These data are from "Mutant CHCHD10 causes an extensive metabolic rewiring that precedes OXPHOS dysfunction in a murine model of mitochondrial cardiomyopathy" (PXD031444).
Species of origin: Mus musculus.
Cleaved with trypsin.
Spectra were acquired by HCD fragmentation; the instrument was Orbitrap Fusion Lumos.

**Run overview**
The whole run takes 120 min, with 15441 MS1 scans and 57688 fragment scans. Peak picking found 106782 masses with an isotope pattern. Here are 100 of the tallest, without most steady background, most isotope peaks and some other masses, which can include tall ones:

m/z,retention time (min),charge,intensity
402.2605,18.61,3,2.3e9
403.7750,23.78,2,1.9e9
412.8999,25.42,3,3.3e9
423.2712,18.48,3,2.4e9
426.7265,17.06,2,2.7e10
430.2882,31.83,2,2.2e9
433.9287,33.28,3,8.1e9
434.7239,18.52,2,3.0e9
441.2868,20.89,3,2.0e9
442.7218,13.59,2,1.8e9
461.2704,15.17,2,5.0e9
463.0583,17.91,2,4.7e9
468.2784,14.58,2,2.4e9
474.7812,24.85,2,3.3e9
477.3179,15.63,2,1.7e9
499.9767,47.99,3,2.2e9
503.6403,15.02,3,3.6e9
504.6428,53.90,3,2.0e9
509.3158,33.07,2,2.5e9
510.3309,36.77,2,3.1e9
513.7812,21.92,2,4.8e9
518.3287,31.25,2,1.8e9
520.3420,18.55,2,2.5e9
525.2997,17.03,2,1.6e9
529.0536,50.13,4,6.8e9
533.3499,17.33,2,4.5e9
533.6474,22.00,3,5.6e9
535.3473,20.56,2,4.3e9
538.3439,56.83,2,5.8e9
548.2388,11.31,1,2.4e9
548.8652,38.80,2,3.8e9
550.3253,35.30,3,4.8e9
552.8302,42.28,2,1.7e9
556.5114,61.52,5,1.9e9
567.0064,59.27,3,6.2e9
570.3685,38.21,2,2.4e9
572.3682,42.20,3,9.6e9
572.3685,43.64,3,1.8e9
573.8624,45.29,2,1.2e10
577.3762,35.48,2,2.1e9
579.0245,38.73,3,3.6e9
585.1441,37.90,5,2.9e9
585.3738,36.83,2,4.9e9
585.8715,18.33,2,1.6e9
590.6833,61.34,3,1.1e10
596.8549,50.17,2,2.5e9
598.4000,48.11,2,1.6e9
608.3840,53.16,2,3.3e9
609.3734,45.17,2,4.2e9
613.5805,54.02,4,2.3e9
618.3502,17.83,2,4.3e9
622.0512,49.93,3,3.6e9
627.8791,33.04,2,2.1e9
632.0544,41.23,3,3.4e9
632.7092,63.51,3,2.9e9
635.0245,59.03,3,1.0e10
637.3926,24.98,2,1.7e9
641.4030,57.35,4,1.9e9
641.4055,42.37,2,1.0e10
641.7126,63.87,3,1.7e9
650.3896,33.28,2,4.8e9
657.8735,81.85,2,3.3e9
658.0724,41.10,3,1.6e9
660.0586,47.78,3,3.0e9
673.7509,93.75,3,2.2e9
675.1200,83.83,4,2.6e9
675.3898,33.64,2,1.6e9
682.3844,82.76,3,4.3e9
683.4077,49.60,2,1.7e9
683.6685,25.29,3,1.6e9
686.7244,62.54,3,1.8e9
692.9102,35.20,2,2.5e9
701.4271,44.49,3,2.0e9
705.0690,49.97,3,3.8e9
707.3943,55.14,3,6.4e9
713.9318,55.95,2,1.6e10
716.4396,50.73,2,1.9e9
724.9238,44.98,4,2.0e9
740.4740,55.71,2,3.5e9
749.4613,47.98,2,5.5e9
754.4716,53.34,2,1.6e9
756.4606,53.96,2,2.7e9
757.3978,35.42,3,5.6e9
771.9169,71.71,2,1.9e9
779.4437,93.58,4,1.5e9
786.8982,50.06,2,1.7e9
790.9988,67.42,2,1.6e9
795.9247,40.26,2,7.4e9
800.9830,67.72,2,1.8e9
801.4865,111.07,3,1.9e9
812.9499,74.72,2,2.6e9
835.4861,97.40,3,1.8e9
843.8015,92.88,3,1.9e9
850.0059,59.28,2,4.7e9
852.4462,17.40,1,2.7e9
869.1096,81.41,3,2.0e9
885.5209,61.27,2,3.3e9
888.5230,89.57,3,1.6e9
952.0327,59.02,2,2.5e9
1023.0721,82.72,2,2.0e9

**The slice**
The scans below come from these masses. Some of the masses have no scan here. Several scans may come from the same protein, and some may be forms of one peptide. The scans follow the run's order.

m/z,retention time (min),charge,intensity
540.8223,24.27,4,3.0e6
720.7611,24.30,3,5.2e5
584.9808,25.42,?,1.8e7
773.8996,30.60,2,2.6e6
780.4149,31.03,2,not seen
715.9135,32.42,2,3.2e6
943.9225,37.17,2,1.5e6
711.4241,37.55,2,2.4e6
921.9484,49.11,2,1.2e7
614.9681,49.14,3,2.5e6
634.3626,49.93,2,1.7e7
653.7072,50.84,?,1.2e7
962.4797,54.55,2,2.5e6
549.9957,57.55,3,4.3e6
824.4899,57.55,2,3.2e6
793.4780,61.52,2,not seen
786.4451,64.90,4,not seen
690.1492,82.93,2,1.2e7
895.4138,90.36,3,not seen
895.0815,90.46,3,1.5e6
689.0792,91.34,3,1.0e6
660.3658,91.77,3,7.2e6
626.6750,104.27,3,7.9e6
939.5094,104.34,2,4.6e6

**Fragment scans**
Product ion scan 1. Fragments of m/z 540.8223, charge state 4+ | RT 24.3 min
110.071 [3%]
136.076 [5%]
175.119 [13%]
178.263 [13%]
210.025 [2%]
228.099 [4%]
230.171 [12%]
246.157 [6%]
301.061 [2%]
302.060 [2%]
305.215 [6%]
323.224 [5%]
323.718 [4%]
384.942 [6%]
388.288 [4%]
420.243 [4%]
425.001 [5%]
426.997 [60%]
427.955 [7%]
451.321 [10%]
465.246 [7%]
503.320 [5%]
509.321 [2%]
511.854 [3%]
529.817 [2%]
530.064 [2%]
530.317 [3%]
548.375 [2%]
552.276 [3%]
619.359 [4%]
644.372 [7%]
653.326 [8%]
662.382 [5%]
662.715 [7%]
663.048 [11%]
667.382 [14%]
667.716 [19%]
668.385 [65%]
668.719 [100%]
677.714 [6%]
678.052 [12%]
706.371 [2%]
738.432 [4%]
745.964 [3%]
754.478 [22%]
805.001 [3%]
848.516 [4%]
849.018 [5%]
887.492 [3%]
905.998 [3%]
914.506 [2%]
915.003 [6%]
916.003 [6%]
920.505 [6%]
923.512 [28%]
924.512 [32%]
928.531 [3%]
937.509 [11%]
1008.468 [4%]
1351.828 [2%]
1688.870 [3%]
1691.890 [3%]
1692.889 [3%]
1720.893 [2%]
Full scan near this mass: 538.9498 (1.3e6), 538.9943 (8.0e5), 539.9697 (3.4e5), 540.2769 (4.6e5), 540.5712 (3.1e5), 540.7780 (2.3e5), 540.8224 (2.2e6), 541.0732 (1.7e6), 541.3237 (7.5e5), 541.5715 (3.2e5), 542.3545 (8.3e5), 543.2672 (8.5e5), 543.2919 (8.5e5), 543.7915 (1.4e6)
Top candidate: [TMTpro]-C[Carbamidomethyl]STPEEIK[TMTpro]K[TMTpro]R (prob. 98%)
Source protein: Destrin (Dstn, Q9R0P5)
Peak annotations:
  175.119 y1
  384.942 y4+++
  427.955 y5+++
  754.478 y7++
  503.320 y7+++
  805.001 y8++
  848.516 y9++
  465.246 b1
  552.276 b2
  653.326 b3
  1008.468 b6
  662.715 b9+++
  511.854 y3-NH3++
  745.964 y7-NH3++
  305.215 tag ion
  663.048 b9+++ 13C
  849.018 y9++ 13C

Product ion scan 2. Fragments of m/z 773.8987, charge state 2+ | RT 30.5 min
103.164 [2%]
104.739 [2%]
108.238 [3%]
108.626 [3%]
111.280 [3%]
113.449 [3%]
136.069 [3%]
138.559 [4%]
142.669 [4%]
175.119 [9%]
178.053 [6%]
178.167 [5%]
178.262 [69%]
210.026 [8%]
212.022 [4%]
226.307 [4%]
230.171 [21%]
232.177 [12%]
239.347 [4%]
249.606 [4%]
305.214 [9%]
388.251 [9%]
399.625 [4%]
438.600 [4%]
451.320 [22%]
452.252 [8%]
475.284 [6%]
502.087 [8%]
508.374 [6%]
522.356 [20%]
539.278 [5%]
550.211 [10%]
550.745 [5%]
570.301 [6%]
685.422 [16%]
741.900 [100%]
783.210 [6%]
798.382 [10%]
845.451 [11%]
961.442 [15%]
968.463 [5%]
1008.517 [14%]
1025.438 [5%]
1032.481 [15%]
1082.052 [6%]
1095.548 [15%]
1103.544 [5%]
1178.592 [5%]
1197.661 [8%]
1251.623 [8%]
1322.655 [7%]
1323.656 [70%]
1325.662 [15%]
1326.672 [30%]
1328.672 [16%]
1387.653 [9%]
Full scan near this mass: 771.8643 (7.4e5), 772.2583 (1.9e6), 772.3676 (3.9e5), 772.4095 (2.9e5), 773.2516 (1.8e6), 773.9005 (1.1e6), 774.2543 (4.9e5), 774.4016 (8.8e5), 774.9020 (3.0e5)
Top candidate: [TMTpro]-M[Oxidation]SYC[Carbamidomethyl]YAK[TMTpro] (prob. 99%)
Source protein: Fibrillin-1 (Fbn1, Q61554)
Peak annotations:
  451.320 y1
  522.356 y2
  685.422 y3
  845.451 y4
  1008.517 y5
  1095.548 y6
  452.252 b1
  539.278 b2
  1025.438 b5
  475.284 b2-CH4SO
  798.382 b4-CH4SO
  961.442 b5-CH4SO
  1032.481 b6-CH4SO
  741.900 precursor-CH4SO++
  305.214 tag ion

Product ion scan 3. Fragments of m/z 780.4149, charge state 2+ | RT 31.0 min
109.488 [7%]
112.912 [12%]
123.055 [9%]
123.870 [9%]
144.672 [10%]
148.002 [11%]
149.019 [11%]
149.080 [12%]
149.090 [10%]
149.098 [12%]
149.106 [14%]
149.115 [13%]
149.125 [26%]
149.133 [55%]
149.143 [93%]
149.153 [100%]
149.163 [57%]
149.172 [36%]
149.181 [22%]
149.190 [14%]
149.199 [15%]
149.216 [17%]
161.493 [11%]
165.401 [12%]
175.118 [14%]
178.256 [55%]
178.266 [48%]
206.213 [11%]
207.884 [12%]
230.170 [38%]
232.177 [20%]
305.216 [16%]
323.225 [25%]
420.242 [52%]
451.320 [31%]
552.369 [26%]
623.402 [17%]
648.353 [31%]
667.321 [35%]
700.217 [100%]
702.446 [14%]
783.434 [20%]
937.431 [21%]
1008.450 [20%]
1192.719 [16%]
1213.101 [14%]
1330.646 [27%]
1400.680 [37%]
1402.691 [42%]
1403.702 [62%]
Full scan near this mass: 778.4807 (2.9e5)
Top candidate: [TMTpro]-DLDEC[Carbamidomethyl]ATK[TMTpro] (prob. 99%)
Source protein: Fibrillin-1 (Fbn1, Q61554)
Peak annotations:
  451.320 y1
  552.369 y2
  623.402 y3
  783.434 y4
  420.242 b1
  648.353 b3
  937.431 b5
  1008.450 b6
  305.216 tag ion

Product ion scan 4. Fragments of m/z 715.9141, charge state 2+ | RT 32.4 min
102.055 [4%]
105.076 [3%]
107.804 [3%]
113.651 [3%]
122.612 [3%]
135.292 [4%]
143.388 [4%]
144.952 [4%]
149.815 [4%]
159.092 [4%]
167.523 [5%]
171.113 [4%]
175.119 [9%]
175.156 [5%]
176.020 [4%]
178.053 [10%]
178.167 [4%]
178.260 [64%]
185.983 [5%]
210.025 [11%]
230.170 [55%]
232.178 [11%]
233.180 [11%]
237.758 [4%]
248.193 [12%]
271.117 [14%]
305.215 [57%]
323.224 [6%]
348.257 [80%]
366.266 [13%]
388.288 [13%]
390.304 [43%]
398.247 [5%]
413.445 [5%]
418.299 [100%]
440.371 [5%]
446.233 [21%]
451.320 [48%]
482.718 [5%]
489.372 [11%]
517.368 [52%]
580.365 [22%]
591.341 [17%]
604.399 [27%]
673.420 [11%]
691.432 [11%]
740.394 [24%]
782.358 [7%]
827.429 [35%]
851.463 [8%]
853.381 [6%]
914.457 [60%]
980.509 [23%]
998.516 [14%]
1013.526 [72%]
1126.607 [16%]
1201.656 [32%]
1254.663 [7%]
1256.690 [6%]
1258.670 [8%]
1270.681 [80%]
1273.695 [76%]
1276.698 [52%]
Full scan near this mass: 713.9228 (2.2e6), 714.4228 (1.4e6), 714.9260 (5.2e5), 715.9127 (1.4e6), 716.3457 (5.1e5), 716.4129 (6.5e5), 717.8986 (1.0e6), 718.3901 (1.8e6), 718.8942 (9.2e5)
Top candidate: [TMTpro]-IVSSC[Carbamidomethyl]EK[TMTpro] (prob. 99%)
Source protein: Dipeptidyl peptidase 9 (Dpp9, Q8BVG4)
Peak annotations:
  451.320 y1
  580.365 y2
  740.394 y3
  827.429 y4
  914.457 y5
  1013.526 y6
  418.299 b1
  517.368 b2
  604.399 b3
  691.432 b4
  851.463 b5
  980.509 b6
  673.420 b4-H2O
  390.304 a1
  489.372 a2
  102.055 imm. E
  305.215 tag ion

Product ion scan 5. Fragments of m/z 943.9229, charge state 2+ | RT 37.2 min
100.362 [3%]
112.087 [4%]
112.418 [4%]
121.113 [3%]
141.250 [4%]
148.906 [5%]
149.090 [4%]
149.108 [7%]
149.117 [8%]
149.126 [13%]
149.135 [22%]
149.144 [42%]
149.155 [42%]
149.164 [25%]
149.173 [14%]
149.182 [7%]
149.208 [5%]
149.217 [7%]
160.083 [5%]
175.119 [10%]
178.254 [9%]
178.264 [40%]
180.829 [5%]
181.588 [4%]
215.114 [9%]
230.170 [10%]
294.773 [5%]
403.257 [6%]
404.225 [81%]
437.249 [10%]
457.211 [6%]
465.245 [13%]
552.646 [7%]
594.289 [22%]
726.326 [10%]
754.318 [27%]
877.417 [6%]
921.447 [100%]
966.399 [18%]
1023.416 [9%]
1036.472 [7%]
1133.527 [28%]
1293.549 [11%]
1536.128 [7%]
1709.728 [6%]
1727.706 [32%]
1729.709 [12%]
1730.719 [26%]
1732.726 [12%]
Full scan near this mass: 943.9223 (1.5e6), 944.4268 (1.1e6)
Top candidate: [TMTpro]-C[Carbamidomethyl]EC[Carbamidomethyl]PN[Deamidated]GMTLDATGR (prob. 99%)
Source protein: Fibrillin-1 (Fbn1, Q61554)
Peak annotations:
  175.119 y1
  404.225 y4
  921.447 y9
  1036.472 y10
  1133.527 y11
  1293.549 y12
  465.245 b1
  594.289 b2
  754.318 b3
  966.399 b5
  1023.416 b6
  215.114 y2-NH3
  437.249 a1
  726.326 a3
  112.087 imm. R-NH3

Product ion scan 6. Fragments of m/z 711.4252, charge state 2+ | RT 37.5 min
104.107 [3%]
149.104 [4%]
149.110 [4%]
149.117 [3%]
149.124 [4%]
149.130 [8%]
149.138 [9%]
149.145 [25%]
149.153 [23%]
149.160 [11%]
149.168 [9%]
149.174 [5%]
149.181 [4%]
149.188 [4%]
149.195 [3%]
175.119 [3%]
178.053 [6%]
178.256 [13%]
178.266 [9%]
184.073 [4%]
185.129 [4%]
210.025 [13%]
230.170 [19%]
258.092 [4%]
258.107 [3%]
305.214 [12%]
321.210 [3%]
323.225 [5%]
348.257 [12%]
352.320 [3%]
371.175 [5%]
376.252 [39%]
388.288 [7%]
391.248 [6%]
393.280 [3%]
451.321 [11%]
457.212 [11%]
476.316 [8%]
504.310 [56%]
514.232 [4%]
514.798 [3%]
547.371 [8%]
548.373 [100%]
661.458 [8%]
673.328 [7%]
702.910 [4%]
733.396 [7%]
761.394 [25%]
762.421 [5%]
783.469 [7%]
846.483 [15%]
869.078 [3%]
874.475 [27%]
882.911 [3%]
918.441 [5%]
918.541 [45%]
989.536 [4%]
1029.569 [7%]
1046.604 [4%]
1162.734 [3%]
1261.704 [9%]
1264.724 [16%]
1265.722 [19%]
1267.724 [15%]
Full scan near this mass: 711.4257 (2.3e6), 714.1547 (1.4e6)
Top candidate: [TMTpro]-AQPC[Carbamidomethyl]IPK[TMTpro] (prob. 95%)
Source protein: Lysosomal acid glucosylceramidase (Gba1, P17439)
Peak annotations:
  451.321 y1
  548.373 y2
  661.458 y3
  918.541 y5
  1046.604 y6
  376.252 b1
  504.310 b2
  761.394 b4
  874.475 b5
  1029.569 y6-NH3
  348.257 a1
  476.316 a2
  733.396 a4
  846.483 a5
  702.910 precursor-NH3++
  258.092 internal-PC[Carbamidomethyl]
  371.175 internal-PC[Carbamidomethyl]I
  305.214 tag ion

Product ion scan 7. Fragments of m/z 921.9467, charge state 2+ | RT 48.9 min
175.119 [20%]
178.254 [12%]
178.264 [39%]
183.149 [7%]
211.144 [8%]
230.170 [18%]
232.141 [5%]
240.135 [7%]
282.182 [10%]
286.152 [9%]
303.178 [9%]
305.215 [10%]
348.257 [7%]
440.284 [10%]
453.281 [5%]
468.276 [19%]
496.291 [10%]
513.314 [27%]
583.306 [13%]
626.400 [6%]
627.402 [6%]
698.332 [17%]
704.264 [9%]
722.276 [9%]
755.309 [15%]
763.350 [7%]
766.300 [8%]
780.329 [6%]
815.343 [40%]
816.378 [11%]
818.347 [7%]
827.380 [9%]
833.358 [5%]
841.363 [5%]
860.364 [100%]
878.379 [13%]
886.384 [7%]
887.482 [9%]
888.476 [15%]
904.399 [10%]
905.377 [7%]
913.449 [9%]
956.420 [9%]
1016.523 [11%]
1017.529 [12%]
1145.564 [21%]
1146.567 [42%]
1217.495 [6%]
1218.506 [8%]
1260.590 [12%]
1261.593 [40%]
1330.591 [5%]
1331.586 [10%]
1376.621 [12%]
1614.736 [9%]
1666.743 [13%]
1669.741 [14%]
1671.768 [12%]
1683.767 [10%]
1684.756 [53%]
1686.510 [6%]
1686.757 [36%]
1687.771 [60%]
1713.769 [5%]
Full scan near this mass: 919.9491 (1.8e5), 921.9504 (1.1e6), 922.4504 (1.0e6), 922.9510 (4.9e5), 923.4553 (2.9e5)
Top candidate: [TMTpro]-YDDEEC[Carbamidomethyl]TLPIAGR (prob. 99%)
Source protein: Fibrillin-1 (Fbn1, Q61554)
Peak annotations:
  175.119 y1
  232.141 y2
  303.178 y3
  513.314 y5
  626.400 y6
  887.482 y8
  1016.523 y9
  1145.564 y10
  1260.590 y11
  468.276 b1
  583.306 b2
  698.332 b3
  827.380 b4
  956.420 b5
  1217.495 b7
  1330.591 b8
  286.152 y3-NH3
  496.291 y5-NH3
  440.284 a1
  282.182 internal-PIA
  305.215 tag ion
  1017.529 y9 13C
  1218.506 b7 13C

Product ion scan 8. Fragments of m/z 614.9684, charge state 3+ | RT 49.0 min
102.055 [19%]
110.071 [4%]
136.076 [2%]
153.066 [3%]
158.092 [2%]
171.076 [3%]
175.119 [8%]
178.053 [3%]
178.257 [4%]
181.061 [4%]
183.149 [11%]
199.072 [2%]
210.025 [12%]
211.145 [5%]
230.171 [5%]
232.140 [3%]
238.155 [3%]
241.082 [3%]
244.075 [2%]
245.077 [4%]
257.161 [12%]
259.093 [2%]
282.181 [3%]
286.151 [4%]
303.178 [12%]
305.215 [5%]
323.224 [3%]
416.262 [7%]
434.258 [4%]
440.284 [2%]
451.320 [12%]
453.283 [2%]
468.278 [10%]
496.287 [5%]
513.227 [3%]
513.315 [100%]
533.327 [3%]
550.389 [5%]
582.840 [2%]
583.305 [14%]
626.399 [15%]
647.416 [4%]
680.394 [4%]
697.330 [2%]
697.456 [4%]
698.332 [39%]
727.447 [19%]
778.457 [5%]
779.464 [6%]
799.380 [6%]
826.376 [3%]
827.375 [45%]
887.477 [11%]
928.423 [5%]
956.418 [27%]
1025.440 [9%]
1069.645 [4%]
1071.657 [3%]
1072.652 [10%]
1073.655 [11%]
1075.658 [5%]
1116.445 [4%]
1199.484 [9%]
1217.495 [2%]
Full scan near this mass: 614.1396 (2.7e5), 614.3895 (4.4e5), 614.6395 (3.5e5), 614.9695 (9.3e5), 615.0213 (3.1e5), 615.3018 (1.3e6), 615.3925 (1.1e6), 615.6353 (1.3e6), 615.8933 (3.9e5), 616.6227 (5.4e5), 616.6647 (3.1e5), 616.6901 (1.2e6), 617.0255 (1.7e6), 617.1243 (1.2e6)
The same neutral mass as scan 7, at another charge and at about the same time. Shared peaks include scan 7's b5, b7, y1, y2, y3, y5, y6 and y8.
Top candidate: [TMTpro]-YDDEEC[Carbamidomethyl]TLPIAGR (prob. 99%)
Source protein: Fibrillin-1 (Fbn1, Q61554)
Peak annotations:
  175.119 y1
  232.140 y2
  303.178 y3
  416.262 y4
  513.315 y5
  257.161 y5++
  626.399 y6
  727.447 y7
  887.477 y8
  468.278 b1
  583.305 b2
  698.332 b3
  827.375 b4
  956.418 b5
  1116.445 b6
  1217.495 b7
  158.092 y1-NH3
  286.151 y3-NH3
  496.287 y5-NH3
  1199.484 b7-H2O
  440.284 a1
  799.380 a4
  928.423 a5
  183.149 internal-LP-CO
  211.145 internal-LP
  241.082 internal-EE-H2O
  245.077 internal-DE
  259.093 internal-EE
  282.181 internal-PIA
  102.055 imm. E
  136.076 imm. Y
  305.215 tag ion

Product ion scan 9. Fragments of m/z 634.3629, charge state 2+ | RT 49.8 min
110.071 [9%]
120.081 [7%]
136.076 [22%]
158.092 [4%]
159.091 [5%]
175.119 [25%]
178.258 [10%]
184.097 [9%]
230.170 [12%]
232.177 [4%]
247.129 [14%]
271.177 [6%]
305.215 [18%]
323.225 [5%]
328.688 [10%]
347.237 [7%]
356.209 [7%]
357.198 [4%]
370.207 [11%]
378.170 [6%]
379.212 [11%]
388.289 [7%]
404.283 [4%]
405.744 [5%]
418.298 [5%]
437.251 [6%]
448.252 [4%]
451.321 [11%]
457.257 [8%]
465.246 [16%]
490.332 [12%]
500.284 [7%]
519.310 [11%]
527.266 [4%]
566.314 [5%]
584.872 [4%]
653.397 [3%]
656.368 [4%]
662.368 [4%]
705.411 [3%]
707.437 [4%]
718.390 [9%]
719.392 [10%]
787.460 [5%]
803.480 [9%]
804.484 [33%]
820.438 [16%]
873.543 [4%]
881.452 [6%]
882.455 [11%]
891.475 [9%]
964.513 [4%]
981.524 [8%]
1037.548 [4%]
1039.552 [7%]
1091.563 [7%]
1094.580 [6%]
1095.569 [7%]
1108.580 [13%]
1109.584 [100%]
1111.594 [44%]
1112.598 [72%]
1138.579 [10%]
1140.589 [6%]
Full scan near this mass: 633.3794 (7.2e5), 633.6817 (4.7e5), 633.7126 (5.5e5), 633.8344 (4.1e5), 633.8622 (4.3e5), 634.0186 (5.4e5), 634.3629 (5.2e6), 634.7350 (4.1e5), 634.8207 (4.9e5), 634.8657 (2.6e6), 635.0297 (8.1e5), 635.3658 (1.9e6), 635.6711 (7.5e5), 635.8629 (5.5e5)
Top candidate: [TMTpro]-C[Carbamidomethyl]PVGYVLR (prob. 90%)
Source protein: Fibrillin-1 (Fbn1, Q61554)
Peak annotations:
  175.119 y1
  803.480 y7
  465.246 b1
  718.390 b4
  881.452 b5
  158.092 y1-NH3
  271.177 y2-NH3
  437.251 a1
  136.076 imm. Y
  305.215 tag ion

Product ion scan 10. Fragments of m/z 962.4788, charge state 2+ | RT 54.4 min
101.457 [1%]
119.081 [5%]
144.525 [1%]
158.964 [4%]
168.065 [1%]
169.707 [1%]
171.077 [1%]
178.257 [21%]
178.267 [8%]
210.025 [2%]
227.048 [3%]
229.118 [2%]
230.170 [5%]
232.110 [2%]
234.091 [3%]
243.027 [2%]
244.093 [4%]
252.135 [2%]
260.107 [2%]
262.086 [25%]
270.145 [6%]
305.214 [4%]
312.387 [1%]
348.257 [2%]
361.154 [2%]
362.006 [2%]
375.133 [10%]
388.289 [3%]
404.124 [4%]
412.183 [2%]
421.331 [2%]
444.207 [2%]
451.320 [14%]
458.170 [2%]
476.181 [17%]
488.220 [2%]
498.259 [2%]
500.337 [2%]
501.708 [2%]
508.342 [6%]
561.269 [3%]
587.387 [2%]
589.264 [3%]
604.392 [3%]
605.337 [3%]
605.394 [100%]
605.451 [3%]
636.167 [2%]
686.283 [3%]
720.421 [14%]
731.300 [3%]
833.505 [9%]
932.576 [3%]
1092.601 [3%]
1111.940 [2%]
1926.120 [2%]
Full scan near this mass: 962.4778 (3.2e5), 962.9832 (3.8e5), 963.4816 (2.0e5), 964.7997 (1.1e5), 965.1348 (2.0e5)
Top candidate: TC[Carbamidomethyl]VDINEC[Carbamidomethyl]VLDPGK[TMTpro] (prob. 99%)
Source protein: Fibrillin-1 (Fbn1, Q61554)
Peak annotations:
  451.320 y1
  508.342 y2
  605.394 y3
  720.421 y4
  833.505 y5
  932.576 y6
  1092.601 y7
  262.086 b2
  361.154 b3
  476.181 b4
  589.264 b5
  587.387 y3-H2O
  458.170 b4-H2O
  686.283 b6-NH3
  234.091 a2
  561.269 a5
  229.118 internal-DI
  232.110 internal-C[Carbamidomethyl]V-CO
  244.093 internal-NE
  260.107 internal-C[Carbamidomethyl]V
  375.133 internal-C[Carbamidomethyl]VD
  404.124 internal-NEC[Carbamidomethyl]
  488.220 internal-C[Carbamidomethyl]VDI
  305.214 tag ion

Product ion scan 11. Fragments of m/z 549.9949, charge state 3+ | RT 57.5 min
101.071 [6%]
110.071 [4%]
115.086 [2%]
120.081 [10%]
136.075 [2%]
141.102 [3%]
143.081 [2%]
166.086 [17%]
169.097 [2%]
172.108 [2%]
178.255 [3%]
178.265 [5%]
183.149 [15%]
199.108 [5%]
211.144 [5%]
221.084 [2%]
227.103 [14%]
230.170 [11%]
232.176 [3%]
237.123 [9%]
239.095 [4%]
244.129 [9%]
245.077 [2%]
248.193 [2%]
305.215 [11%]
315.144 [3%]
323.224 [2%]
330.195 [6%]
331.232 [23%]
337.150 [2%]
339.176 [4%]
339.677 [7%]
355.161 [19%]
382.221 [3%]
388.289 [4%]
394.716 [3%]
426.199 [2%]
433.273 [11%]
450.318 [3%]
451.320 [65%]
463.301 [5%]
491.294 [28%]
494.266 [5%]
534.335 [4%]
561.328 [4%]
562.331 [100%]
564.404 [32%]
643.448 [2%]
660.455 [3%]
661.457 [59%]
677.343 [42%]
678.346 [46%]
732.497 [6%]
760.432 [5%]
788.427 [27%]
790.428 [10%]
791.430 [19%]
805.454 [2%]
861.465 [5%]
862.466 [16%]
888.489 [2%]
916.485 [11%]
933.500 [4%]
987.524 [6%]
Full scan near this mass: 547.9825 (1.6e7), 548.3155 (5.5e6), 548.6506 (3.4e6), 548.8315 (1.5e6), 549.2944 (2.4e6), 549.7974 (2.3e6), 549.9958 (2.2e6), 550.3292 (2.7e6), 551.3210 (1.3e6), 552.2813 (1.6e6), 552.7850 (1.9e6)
Top candidate: [TMTpro]-WAPEQAPLK[TMTpro] (prob. 99%)
Source protein: Destrin (Dstn, Q9R0P5)
Peak annotations:
  451.320 y1
  564.404 y2
  661.457 y3
  331.232 y3++
  732.497 y4
  491.294 b1
  562.331 b2
  788.427 b4
  916.485 b5
  987.524 b6
  643.448 y3-H2O
  463.301 a1
  534.335 a2
  760.432 a4
  888.489 a5
  141.102 internal-AP-CO
  169.097 internal-AP
  183.149 internal-PL-CO
  199.108 internal-PE-CO
  211.144 internal-PL
  227.103 internal-PE
  337.150 internal-PEQ-H2O
  355.161 internal-PEQ
  426.199 internal-APEQ
  101.071 imm. Q
  305.215 tag ion

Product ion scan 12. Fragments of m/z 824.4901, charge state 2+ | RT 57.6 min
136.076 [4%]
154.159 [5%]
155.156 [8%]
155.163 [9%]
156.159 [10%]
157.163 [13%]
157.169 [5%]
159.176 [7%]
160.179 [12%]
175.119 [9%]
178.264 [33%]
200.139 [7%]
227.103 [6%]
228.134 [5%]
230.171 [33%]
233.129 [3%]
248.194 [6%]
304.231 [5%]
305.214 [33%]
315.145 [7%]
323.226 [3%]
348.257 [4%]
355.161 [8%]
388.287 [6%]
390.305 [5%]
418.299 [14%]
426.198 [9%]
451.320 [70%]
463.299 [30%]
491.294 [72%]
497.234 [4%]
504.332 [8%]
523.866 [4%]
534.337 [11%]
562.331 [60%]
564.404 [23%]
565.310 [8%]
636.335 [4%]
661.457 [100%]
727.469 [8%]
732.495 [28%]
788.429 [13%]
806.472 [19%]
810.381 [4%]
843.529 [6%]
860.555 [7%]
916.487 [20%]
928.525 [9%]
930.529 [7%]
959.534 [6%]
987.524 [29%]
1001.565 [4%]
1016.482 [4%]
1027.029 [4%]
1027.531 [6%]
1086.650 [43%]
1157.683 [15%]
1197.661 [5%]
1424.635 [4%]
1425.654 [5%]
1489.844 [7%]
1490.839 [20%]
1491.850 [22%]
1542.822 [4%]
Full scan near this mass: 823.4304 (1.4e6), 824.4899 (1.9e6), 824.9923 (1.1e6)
The same neutral mass as scan 11, at another charge and at about the same time. Shared peaks include scan 11's b2, b4, b5, b6, y1, y2, y3 and y4.
Top candidate: [TMTpro]-WAPEQAPLK[TMTpro] (prob. 99%)
Source protein: Destrin (Dstn, Q9R0P5)
Peak annotations:
  451.320 y1
  564.404 y2
  661.457 y3
  732.495 y4
  860.555 y5
  1086.650 y7
  1157.683 y8
  491.294 b1
  562.331 b2
  788.429 b4
  916.487 b5
  987.524 b6
  1197.661 b8
  843.529 y5-NH3
  463.299 a1
  534.337 a2
  959.534 a6
  227.103 internal-PE
  355.161 internal-PEQ
  426.198 internal-APEQ
  636.335 internal-PEQAPL
  305.214 tag ion

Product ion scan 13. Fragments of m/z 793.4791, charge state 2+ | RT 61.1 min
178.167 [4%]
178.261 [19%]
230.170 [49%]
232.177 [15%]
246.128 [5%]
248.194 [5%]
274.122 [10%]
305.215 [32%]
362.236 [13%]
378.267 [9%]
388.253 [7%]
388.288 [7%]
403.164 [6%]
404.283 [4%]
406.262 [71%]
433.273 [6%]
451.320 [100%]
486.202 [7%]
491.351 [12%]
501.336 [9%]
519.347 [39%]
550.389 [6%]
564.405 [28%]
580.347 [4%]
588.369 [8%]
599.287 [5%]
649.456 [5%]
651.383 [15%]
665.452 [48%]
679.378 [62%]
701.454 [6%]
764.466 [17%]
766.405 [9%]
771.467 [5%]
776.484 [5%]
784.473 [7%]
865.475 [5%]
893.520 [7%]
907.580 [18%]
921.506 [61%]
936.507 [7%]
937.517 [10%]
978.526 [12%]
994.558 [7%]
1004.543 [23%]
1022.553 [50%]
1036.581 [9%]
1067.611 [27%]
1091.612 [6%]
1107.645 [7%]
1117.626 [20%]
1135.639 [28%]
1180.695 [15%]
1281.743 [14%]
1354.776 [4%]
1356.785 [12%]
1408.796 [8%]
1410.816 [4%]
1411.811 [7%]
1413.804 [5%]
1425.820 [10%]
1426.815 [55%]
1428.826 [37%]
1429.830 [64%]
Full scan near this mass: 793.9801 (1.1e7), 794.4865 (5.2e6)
Top candidate: [TMTpro]-TIC[Carbamidomethyl]IETIK[TMTpro] (prob. 99%)
Source protein: Fibrillin-1 (Fbn1, Q61554)
Peak annotations:
  451.320 y1
  564.405 y2
  665.452 y3
  907.580 y5
  1067.611 y6
  1180.695 y7
  406.262 b1
  519.347 b2
  679.378 b3
  921.506 b5
  1022.553 b6
  1135.639 b7
  776.484 y4-H2O
  501.336 b2-H2O
  1004.543 b6-H2O
  1117.626 b7-H2O
  378.267 a1
  491.351 a2
  651.383 a3
  994.558 a6
  1107.645 a7
  784.473 precursor-H2O++
  246.128 internal-IC[Carbamidomethyl]-CO
  274.122 internal-IC[Carbamidomethyl]
  403.164 internal-C[Carbamidomethyl]IE
  305.215 tag ion

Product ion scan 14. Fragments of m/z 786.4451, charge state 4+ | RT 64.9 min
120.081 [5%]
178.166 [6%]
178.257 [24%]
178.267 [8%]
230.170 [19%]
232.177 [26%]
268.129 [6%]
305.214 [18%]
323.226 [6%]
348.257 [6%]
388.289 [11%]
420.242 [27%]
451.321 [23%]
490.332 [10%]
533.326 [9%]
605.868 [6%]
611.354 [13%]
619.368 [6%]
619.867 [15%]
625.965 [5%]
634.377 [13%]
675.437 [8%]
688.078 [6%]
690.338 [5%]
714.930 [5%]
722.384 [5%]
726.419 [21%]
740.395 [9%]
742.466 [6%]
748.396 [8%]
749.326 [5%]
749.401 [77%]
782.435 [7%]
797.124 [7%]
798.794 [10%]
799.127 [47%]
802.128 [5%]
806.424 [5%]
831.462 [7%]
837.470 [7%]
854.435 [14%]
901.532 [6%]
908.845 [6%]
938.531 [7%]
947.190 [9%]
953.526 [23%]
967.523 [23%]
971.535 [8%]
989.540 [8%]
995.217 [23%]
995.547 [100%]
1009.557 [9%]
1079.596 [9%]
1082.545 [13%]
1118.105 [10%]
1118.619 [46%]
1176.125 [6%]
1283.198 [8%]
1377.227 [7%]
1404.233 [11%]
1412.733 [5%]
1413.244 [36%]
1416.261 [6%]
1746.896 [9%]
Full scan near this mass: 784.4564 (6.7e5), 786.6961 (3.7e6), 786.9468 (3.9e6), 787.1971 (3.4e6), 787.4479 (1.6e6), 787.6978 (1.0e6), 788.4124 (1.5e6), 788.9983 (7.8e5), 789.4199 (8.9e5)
Top candidate: [TMTpro]-DITNGK[TMTpro]PFFK[TMTpro]DINEC[Carbamidomethyl]K[TMTpro] (prob. 90%)
Source protein: Fibrillin-1 (Fbn1, Q61554)
Peak annotations:
  451.321 y1
  611.354 y2
  740.395 y3
  854.435 y4
  967.523 y5
  1082.545 y6
  831.462 y8++
  953.526 y10++
  799.127 y12+++
  420.242 b1
  533.326 b2
  634.377 b3
  619.368 b6++
  722.384 y3-H2O
  120.081 imm. F
  305.214 tag ion

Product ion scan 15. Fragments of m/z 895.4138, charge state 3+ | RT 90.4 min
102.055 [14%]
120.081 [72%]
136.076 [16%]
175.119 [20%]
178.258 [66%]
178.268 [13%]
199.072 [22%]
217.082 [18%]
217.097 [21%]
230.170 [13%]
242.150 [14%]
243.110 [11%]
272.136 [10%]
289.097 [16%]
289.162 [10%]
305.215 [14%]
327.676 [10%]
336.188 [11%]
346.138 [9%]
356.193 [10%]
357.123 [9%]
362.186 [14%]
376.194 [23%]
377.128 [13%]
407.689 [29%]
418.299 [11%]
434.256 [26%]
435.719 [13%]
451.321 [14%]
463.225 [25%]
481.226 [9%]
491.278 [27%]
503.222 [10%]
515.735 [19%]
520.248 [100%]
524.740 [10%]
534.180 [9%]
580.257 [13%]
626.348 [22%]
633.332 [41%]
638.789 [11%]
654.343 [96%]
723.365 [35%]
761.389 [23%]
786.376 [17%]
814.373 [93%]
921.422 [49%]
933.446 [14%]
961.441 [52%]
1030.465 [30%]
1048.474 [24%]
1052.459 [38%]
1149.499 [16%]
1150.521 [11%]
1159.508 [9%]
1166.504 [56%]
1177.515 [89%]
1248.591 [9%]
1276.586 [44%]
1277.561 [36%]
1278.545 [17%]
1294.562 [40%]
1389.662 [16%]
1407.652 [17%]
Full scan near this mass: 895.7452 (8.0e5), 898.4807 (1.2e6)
Top candidate: [TMTpro]-EGYC[Carbamidomethyl]FSEVLQNMC[Carbamidomethyl]QIGSSNR isolated at M+1 (prob. 99%)
Source protein: Fibrillin-1 (Fbn1, Q61554)
Peak annotations:
  175.119 y1
  289.162 y2
  376.194 y3
  463.225 y4
  520.248 y5
  633.332 y6
  761.389 y7
  921.422 y8
  1052.459 y9
  1166.504 y10
  1294.562 y11
  1407.652 y12
  434.256 b1
  491.278 b2
  654.343 b3
  814.373 b4
  961.441 b5
  1048.474 b6
  1177.515 b7
  1276.586 b8
  1389.662 b9
  272.136 y2-NH3
  503.222 y5-NH3
  1030.465 b6-H2O
  1159.508 b7-H2O
  626.348 a3
  786.376 a4
  933.446 a5
  1248.591 a8
  199.072 internal-SE-H2O
  217.082 internal-SE
  242.150 internal-LQ
  243.110 internal-QN
  289.097 internal-C[Carbamidomethyl]Q
  346.138 internal-GSSN
  356.193 internal-LQN
  534.180 internal-QNMC[Carbamidomethyl]
  102.055 imm. E
  120.081 imm. F
  136.076 imm. Y
  305.215 tag ion

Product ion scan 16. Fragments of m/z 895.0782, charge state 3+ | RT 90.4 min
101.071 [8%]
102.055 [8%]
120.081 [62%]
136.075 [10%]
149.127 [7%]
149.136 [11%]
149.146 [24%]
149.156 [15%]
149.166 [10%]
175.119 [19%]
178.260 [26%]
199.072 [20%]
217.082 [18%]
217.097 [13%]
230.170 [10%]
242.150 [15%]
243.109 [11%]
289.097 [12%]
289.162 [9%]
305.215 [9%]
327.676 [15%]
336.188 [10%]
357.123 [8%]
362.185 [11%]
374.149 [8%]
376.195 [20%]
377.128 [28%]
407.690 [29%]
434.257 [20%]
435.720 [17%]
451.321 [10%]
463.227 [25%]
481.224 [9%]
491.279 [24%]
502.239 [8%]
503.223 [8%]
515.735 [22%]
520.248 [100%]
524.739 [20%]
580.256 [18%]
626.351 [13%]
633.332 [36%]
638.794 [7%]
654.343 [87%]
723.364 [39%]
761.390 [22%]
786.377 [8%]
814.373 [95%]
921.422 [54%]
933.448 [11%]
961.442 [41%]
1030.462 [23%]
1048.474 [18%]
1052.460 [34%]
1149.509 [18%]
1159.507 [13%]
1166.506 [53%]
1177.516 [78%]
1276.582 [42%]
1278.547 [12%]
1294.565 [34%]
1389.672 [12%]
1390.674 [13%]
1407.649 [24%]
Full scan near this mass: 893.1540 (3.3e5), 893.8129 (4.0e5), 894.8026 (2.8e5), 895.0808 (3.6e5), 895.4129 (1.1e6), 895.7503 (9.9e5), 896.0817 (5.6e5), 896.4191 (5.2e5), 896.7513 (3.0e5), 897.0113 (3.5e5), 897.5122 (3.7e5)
Top candidate: [TMTpro]-EGYC[Carbamidomethyl]FSEVLQNMC[Carbamidomethyl]QIGSSNR (prob. 99%)
Source protein: Fibrillin-1 (Fbn1, Q61554)
Peak annotations:
  175.119 y1
  289.162 y2
  376.195 y3
  463.227 y4
  520.248 y5
  633.332 y6
  761.390 y7
  921.422 y8
  1052.460 y9
  1166.506 y10
  1294.565 y11
  1407.649 y12
  434.257 b1
  491.279 b2
  654.343 b3
  814.373 b4
  961.442 b5
  1048.474 b6
  1177.516 b7
  1276.582 b8
  1389.672 b9
  502.239 y5-H2O
  503.223 y5-NH3
  1030.462 b6-H2O
  1159.507 b7-H2O
  626.351 a3
  786.377 a4
  933.448 a5
  199.072 internal-SE-H2O
  217.082 internal-SE
  242.150 internal-LQ
  243.109 internal-QN
  289.097 internal-C[Carbamidomethyl]Q
  374.149 internal-QNM
  101.071 imm. Q
  102.055 imm. E
  120.081 imm. F
  136.075 imm. Y
  305.215 tag ion
  1390.674 b9 13C

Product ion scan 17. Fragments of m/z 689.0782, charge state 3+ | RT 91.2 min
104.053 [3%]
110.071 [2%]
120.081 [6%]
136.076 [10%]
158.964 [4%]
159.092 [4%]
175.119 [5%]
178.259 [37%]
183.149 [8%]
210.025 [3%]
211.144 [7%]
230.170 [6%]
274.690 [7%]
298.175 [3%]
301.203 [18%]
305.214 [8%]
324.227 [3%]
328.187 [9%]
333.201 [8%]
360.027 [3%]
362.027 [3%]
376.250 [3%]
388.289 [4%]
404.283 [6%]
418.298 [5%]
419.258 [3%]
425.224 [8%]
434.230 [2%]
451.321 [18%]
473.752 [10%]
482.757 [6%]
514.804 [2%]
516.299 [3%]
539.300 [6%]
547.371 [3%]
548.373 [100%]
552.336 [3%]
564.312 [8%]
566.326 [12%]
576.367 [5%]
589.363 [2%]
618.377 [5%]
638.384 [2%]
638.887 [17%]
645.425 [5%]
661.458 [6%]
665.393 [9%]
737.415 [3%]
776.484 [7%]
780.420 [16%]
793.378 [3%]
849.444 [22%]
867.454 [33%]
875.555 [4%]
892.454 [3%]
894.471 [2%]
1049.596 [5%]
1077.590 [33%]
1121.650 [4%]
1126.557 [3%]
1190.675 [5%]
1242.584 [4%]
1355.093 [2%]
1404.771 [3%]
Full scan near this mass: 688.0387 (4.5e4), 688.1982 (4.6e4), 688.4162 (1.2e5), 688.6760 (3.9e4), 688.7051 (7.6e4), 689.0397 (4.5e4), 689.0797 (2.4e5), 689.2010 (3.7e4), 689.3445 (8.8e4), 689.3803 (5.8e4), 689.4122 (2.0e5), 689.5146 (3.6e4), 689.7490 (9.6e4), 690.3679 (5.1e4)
Top candidate: [TMTpro]-NFVDSPIIVDIPK[TMTpro] (prob. 99%)
Source protein: Lysosomal acid glucosylceramidase (Gba1, P17439)
Peak annotations:
  451.321 y1
  548.373 y2
  274.690 y2++
  661.458 y3
  776.484 y4
  875.555 y5
  419.258 b1
  566.326 b2
  665.393 b3
  780.420 b4
  867.454 b5
  1077.590 b7
  1190.675 b8
  1404.771 b10
  849.444 b5-H2O
  1049.596 a7
  183.149 internal-PI-CO
  211.144 internal-PI
  298.175 internal-SPI
  324.227 internal-PII
  328.187 internal-IVD
  120.081 imm. F
  305.214 tag ion

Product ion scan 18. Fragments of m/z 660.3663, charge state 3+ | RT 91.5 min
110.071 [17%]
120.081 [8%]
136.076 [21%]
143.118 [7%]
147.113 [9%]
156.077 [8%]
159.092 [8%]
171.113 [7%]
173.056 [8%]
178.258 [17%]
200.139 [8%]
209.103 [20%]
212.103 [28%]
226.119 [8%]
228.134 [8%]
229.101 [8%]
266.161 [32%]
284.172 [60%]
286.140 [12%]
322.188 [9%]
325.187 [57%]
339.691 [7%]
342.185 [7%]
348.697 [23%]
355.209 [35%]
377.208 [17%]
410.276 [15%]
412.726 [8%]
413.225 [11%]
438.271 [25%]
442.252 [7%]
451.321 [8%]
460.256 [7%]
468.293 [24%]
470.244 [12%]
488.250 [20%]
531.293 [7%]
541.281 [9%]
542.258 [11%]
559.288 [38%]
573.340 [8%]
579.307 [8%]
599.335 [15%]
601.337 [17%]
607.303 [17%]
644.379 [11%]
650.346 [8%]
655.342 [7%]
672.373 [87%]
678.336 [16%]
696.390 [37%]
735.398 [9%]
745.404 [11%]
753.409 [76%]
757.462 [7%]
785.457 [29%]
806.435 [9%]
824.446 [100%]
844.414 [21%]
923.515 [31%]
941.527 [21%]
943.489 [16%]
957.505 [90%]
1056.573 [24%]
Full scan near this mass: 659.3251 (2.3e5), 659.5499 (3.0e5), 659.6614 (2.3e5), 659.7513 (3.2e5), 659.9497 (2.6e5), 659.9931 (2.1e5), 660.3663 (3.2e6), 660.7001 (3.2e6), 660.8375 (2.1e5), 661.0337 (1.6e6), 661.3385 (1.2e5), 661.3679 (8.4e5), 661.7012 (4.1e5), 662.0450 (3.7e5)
Top candidate: no reliable match

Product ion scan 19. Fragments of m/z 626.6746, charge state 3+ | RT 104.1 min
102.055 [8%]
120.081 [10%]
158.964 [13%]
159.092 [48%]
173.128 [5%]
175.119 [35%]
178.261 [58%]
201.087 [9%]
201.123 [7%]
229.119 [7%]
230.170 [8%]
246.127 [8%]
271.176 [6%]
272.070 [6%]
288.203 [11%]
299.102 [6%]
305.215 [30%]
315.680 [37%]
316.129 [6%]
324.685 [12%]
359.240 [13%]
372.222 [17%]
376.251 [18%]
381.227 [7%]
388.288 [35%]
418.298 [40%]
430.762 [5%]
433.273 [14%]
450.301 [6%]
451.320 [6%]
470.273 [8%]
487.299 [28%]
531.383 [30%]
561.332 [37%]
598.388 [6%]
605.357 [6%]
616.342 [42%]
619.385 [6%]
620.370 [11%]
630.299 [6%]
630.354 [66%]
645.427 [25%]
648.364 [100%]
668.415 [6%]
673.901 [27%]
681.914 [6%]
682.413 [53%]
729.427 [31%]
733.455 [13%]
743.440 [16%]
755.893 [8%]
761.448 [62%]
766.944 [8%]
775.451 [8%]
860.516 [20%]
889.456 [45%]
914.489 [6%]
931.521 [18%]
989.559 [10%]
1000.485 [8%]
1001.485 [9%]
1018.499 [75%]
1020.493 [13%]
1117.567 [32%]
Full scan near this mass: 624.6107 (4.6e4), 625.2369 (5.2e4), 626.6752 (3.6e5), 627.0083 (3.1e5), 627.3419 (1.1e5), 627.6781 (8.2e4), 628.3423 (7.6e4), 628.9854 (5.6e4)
Top candidate: [TMTpro]-AGQSLVEC[Carbamidomethyl]LEQALR (prob. 99%)
Source protein: Ectonucleoside triphosphate diphosphohydrolase 2 (Entpd2, O55026)
Peak annotations:
  175.119 y1
  288.203 y2
  359.240 y3
  487.299 y4
  616.342 y5
  729.427 y6
  889.456 y7
  1018.499 y8
  1117.567 y9
  376.251 b1
  433.273 b2
  561.332 b3
  648.364 b4
  761.448 b5
  860.516 b6
  989.559 b7
  271.176 y2-NH3
  470.273 y4-NH3
  1000.485 y8-H2O
  630.354 b4-H2O
  743.440 b5-H2O
  620.370 a4
  733.455 a5
  173.128 internal-SL-CO
  201.123 internal-SL
  229.119 internal-VE
  102.055 imm. E
  305.215 tag ion
  1001.485 y8-H2O 13C

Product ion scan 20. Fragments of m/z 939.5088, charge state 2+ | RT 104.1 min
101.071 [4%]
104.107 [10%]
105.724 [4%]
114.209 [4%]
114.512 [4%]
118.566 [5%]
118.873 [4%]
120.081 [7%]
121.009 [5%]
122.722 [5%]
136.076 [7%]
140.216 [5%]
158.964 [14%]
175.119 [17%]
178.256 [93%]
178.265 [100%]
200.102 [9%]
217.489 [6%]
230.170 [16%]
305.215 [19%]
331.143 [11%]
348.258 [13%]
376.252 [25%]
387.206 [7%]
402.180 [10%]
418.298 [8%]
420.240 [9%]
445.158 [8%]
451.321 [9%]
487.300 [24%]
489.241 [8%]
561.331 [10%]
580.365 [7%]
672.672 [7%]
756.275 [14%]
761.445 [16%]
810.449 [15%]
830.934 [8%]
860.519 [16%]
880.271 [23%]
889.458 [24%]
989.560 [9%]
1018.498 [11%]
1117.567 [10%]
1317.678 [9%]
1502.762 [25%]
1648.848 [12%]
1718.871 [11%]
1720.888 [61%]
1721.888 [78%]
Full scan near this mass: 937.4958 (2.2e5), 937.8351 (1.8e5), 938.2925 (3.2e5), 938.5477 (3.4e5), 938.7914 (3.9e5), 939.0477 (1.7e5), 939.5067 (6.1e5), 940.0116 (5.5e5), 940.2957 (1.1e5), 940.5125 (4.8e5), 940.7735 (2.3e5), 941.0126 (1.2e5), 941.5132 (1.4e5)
Same neutral mass as scan 19, in a different charge state and at about the same time. Recurring here: that scan's b5, b6, b7, y1, y4, y7, y8 and y9.
Top candidate: [TMTpro]-AGQSLVEC[Carbamidomethyl]LEQALR (prob. 99%)
Source protein: Ectonucleoside triphosphate diphosphohydrolase 2 (Entpd2, O55026)
Peak annotations:
  175.119 y1
  487.300 y4
  889.458 y7
  1018.498 y8
  1117.567 y9
  1317.678 y11
  1502.762 y13
  376.252 b1
  561.331 b3
  761.445 b5
  860.519 b6
  989.560 b7
  348.258 a1
  101.071 imm. Q
  305.215 tag ion

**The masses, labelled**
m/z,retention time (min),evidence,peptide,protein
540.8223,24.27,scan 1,[TMTpro]-C[Carbamidomethyl]STPEEIK[TMTpro]K[TMTpro]R,Dstn
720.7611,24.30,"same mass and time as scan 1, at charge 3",[TMTpro]-C[Carbamidomethyl]STPEEIK[TMTpro]K[TMTpro]R,Dstn
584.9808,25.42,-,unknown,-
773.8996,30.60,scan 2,[TMTpro]-M[Oxidation]SYC[Carbamidomethyl]YAK[TMTpro],Fbn1
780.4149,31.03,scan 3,[TMTpro]-DLDEC[Carbamidomethyl]ATK[TMTpro],Fbn1
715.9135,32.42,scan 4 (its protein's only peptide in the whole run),[TMTpro]-IVSSC[Carbamidomethyl]EK[TMTpro],Dpp9 (rests on one peptide)
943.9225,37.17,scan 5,[TMTpro]-C[Carbamidomethyl]EC[Carbamidomethyl]PN[Deamidated]GMTLDATGR,Fbn1
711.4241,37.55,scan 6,[TMTpro]-AQPC[Carbamidomethyl]IPK[TMTpro],Gba1
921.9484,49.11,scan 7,[TMTpro]-YDDEEC[Carbamidomethyl]TLPIAGR,Fbn1
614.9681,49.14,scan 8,[TMTpro]-YDDEEC[Carbamidomethyl]TLPIAGR,Fbn1
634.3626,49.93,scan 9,[TMTpro]-C[Carbamidomethyl]PVGYVLR,Fbn1
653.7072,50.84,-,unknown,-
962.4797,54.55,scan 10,TC[Carbamidomethyl]VDINEC[Carbamidomethyl]VLDPGK[TMTpro],Fbn1
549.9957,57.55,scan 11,[TMTpro]-WAPEQAPLK[TMTpro],Dstn
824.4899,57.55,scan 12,[TMTpro]-WAPEQAPLK[TMTpro],Dstn
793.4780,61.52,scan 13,[TMTpro]-TIC[Carbamidomethyl]IETIK[TMTpro],Fbn1
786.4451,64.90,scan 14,[TMTpro]-DITNGK[TMTpro]PFFK[TMTpro]DINEC[Carbamidomethyl]K[TMTpro],Fbn1
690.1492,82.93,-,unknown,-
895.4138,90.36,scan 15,[TMTpro]-EGYC[Carbamidomethyl]FSEVLQNMC[Carbamidomethyl]QIGSSNR isolated at M+1,Fbn1
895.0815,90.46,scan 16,[TMTpro]-EGYC[Carbamidomethyl]FSEVLQNMC[Carbamidomethyl]QIGSSNR,Fbn1
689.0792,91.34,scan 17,[TMTpro]-NFVDSPIIVDIPK[TMTpro],Gba1
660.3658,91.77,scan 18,unknown,-
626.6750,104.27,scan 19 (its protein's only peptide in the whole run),[TMTpro]-AGQSLVEC[Carbamidomethyl]LEQALR,Entpd2 (rests on one peptide)
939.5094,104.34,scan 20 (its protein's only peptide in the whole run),[TMTpro]-AGQSLVEC[Carbamidomethyl]LEQALR,Entpd2 (rests on one peptide)

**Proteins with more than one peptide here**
- Scans 1, 11 and 12: 2 peptides of Destrin (Dstn, Q9R0P5). These scans cover residues 23-32 and 104-112 of its 165 residues.
- Scans 2, 3, 5, 7, 8, 9, 10, 13, 14, 15 and 16: 9 peptides of Fibrillin-1 (Fbn1, Q61554). These scans cover residues 845-852, 937-950, 964-976, 1020-1035, 1972-1985, 2060-2066, 2234-2241, 2338-2357 and 2487-2494 of its 2873 residues.
- Scans 6 and 17: 2 peptides of Lysosomal acid glucosylceramidase (Gba1, P17439). These scans cover residues 20-26 and 414-426 of its 515 residues.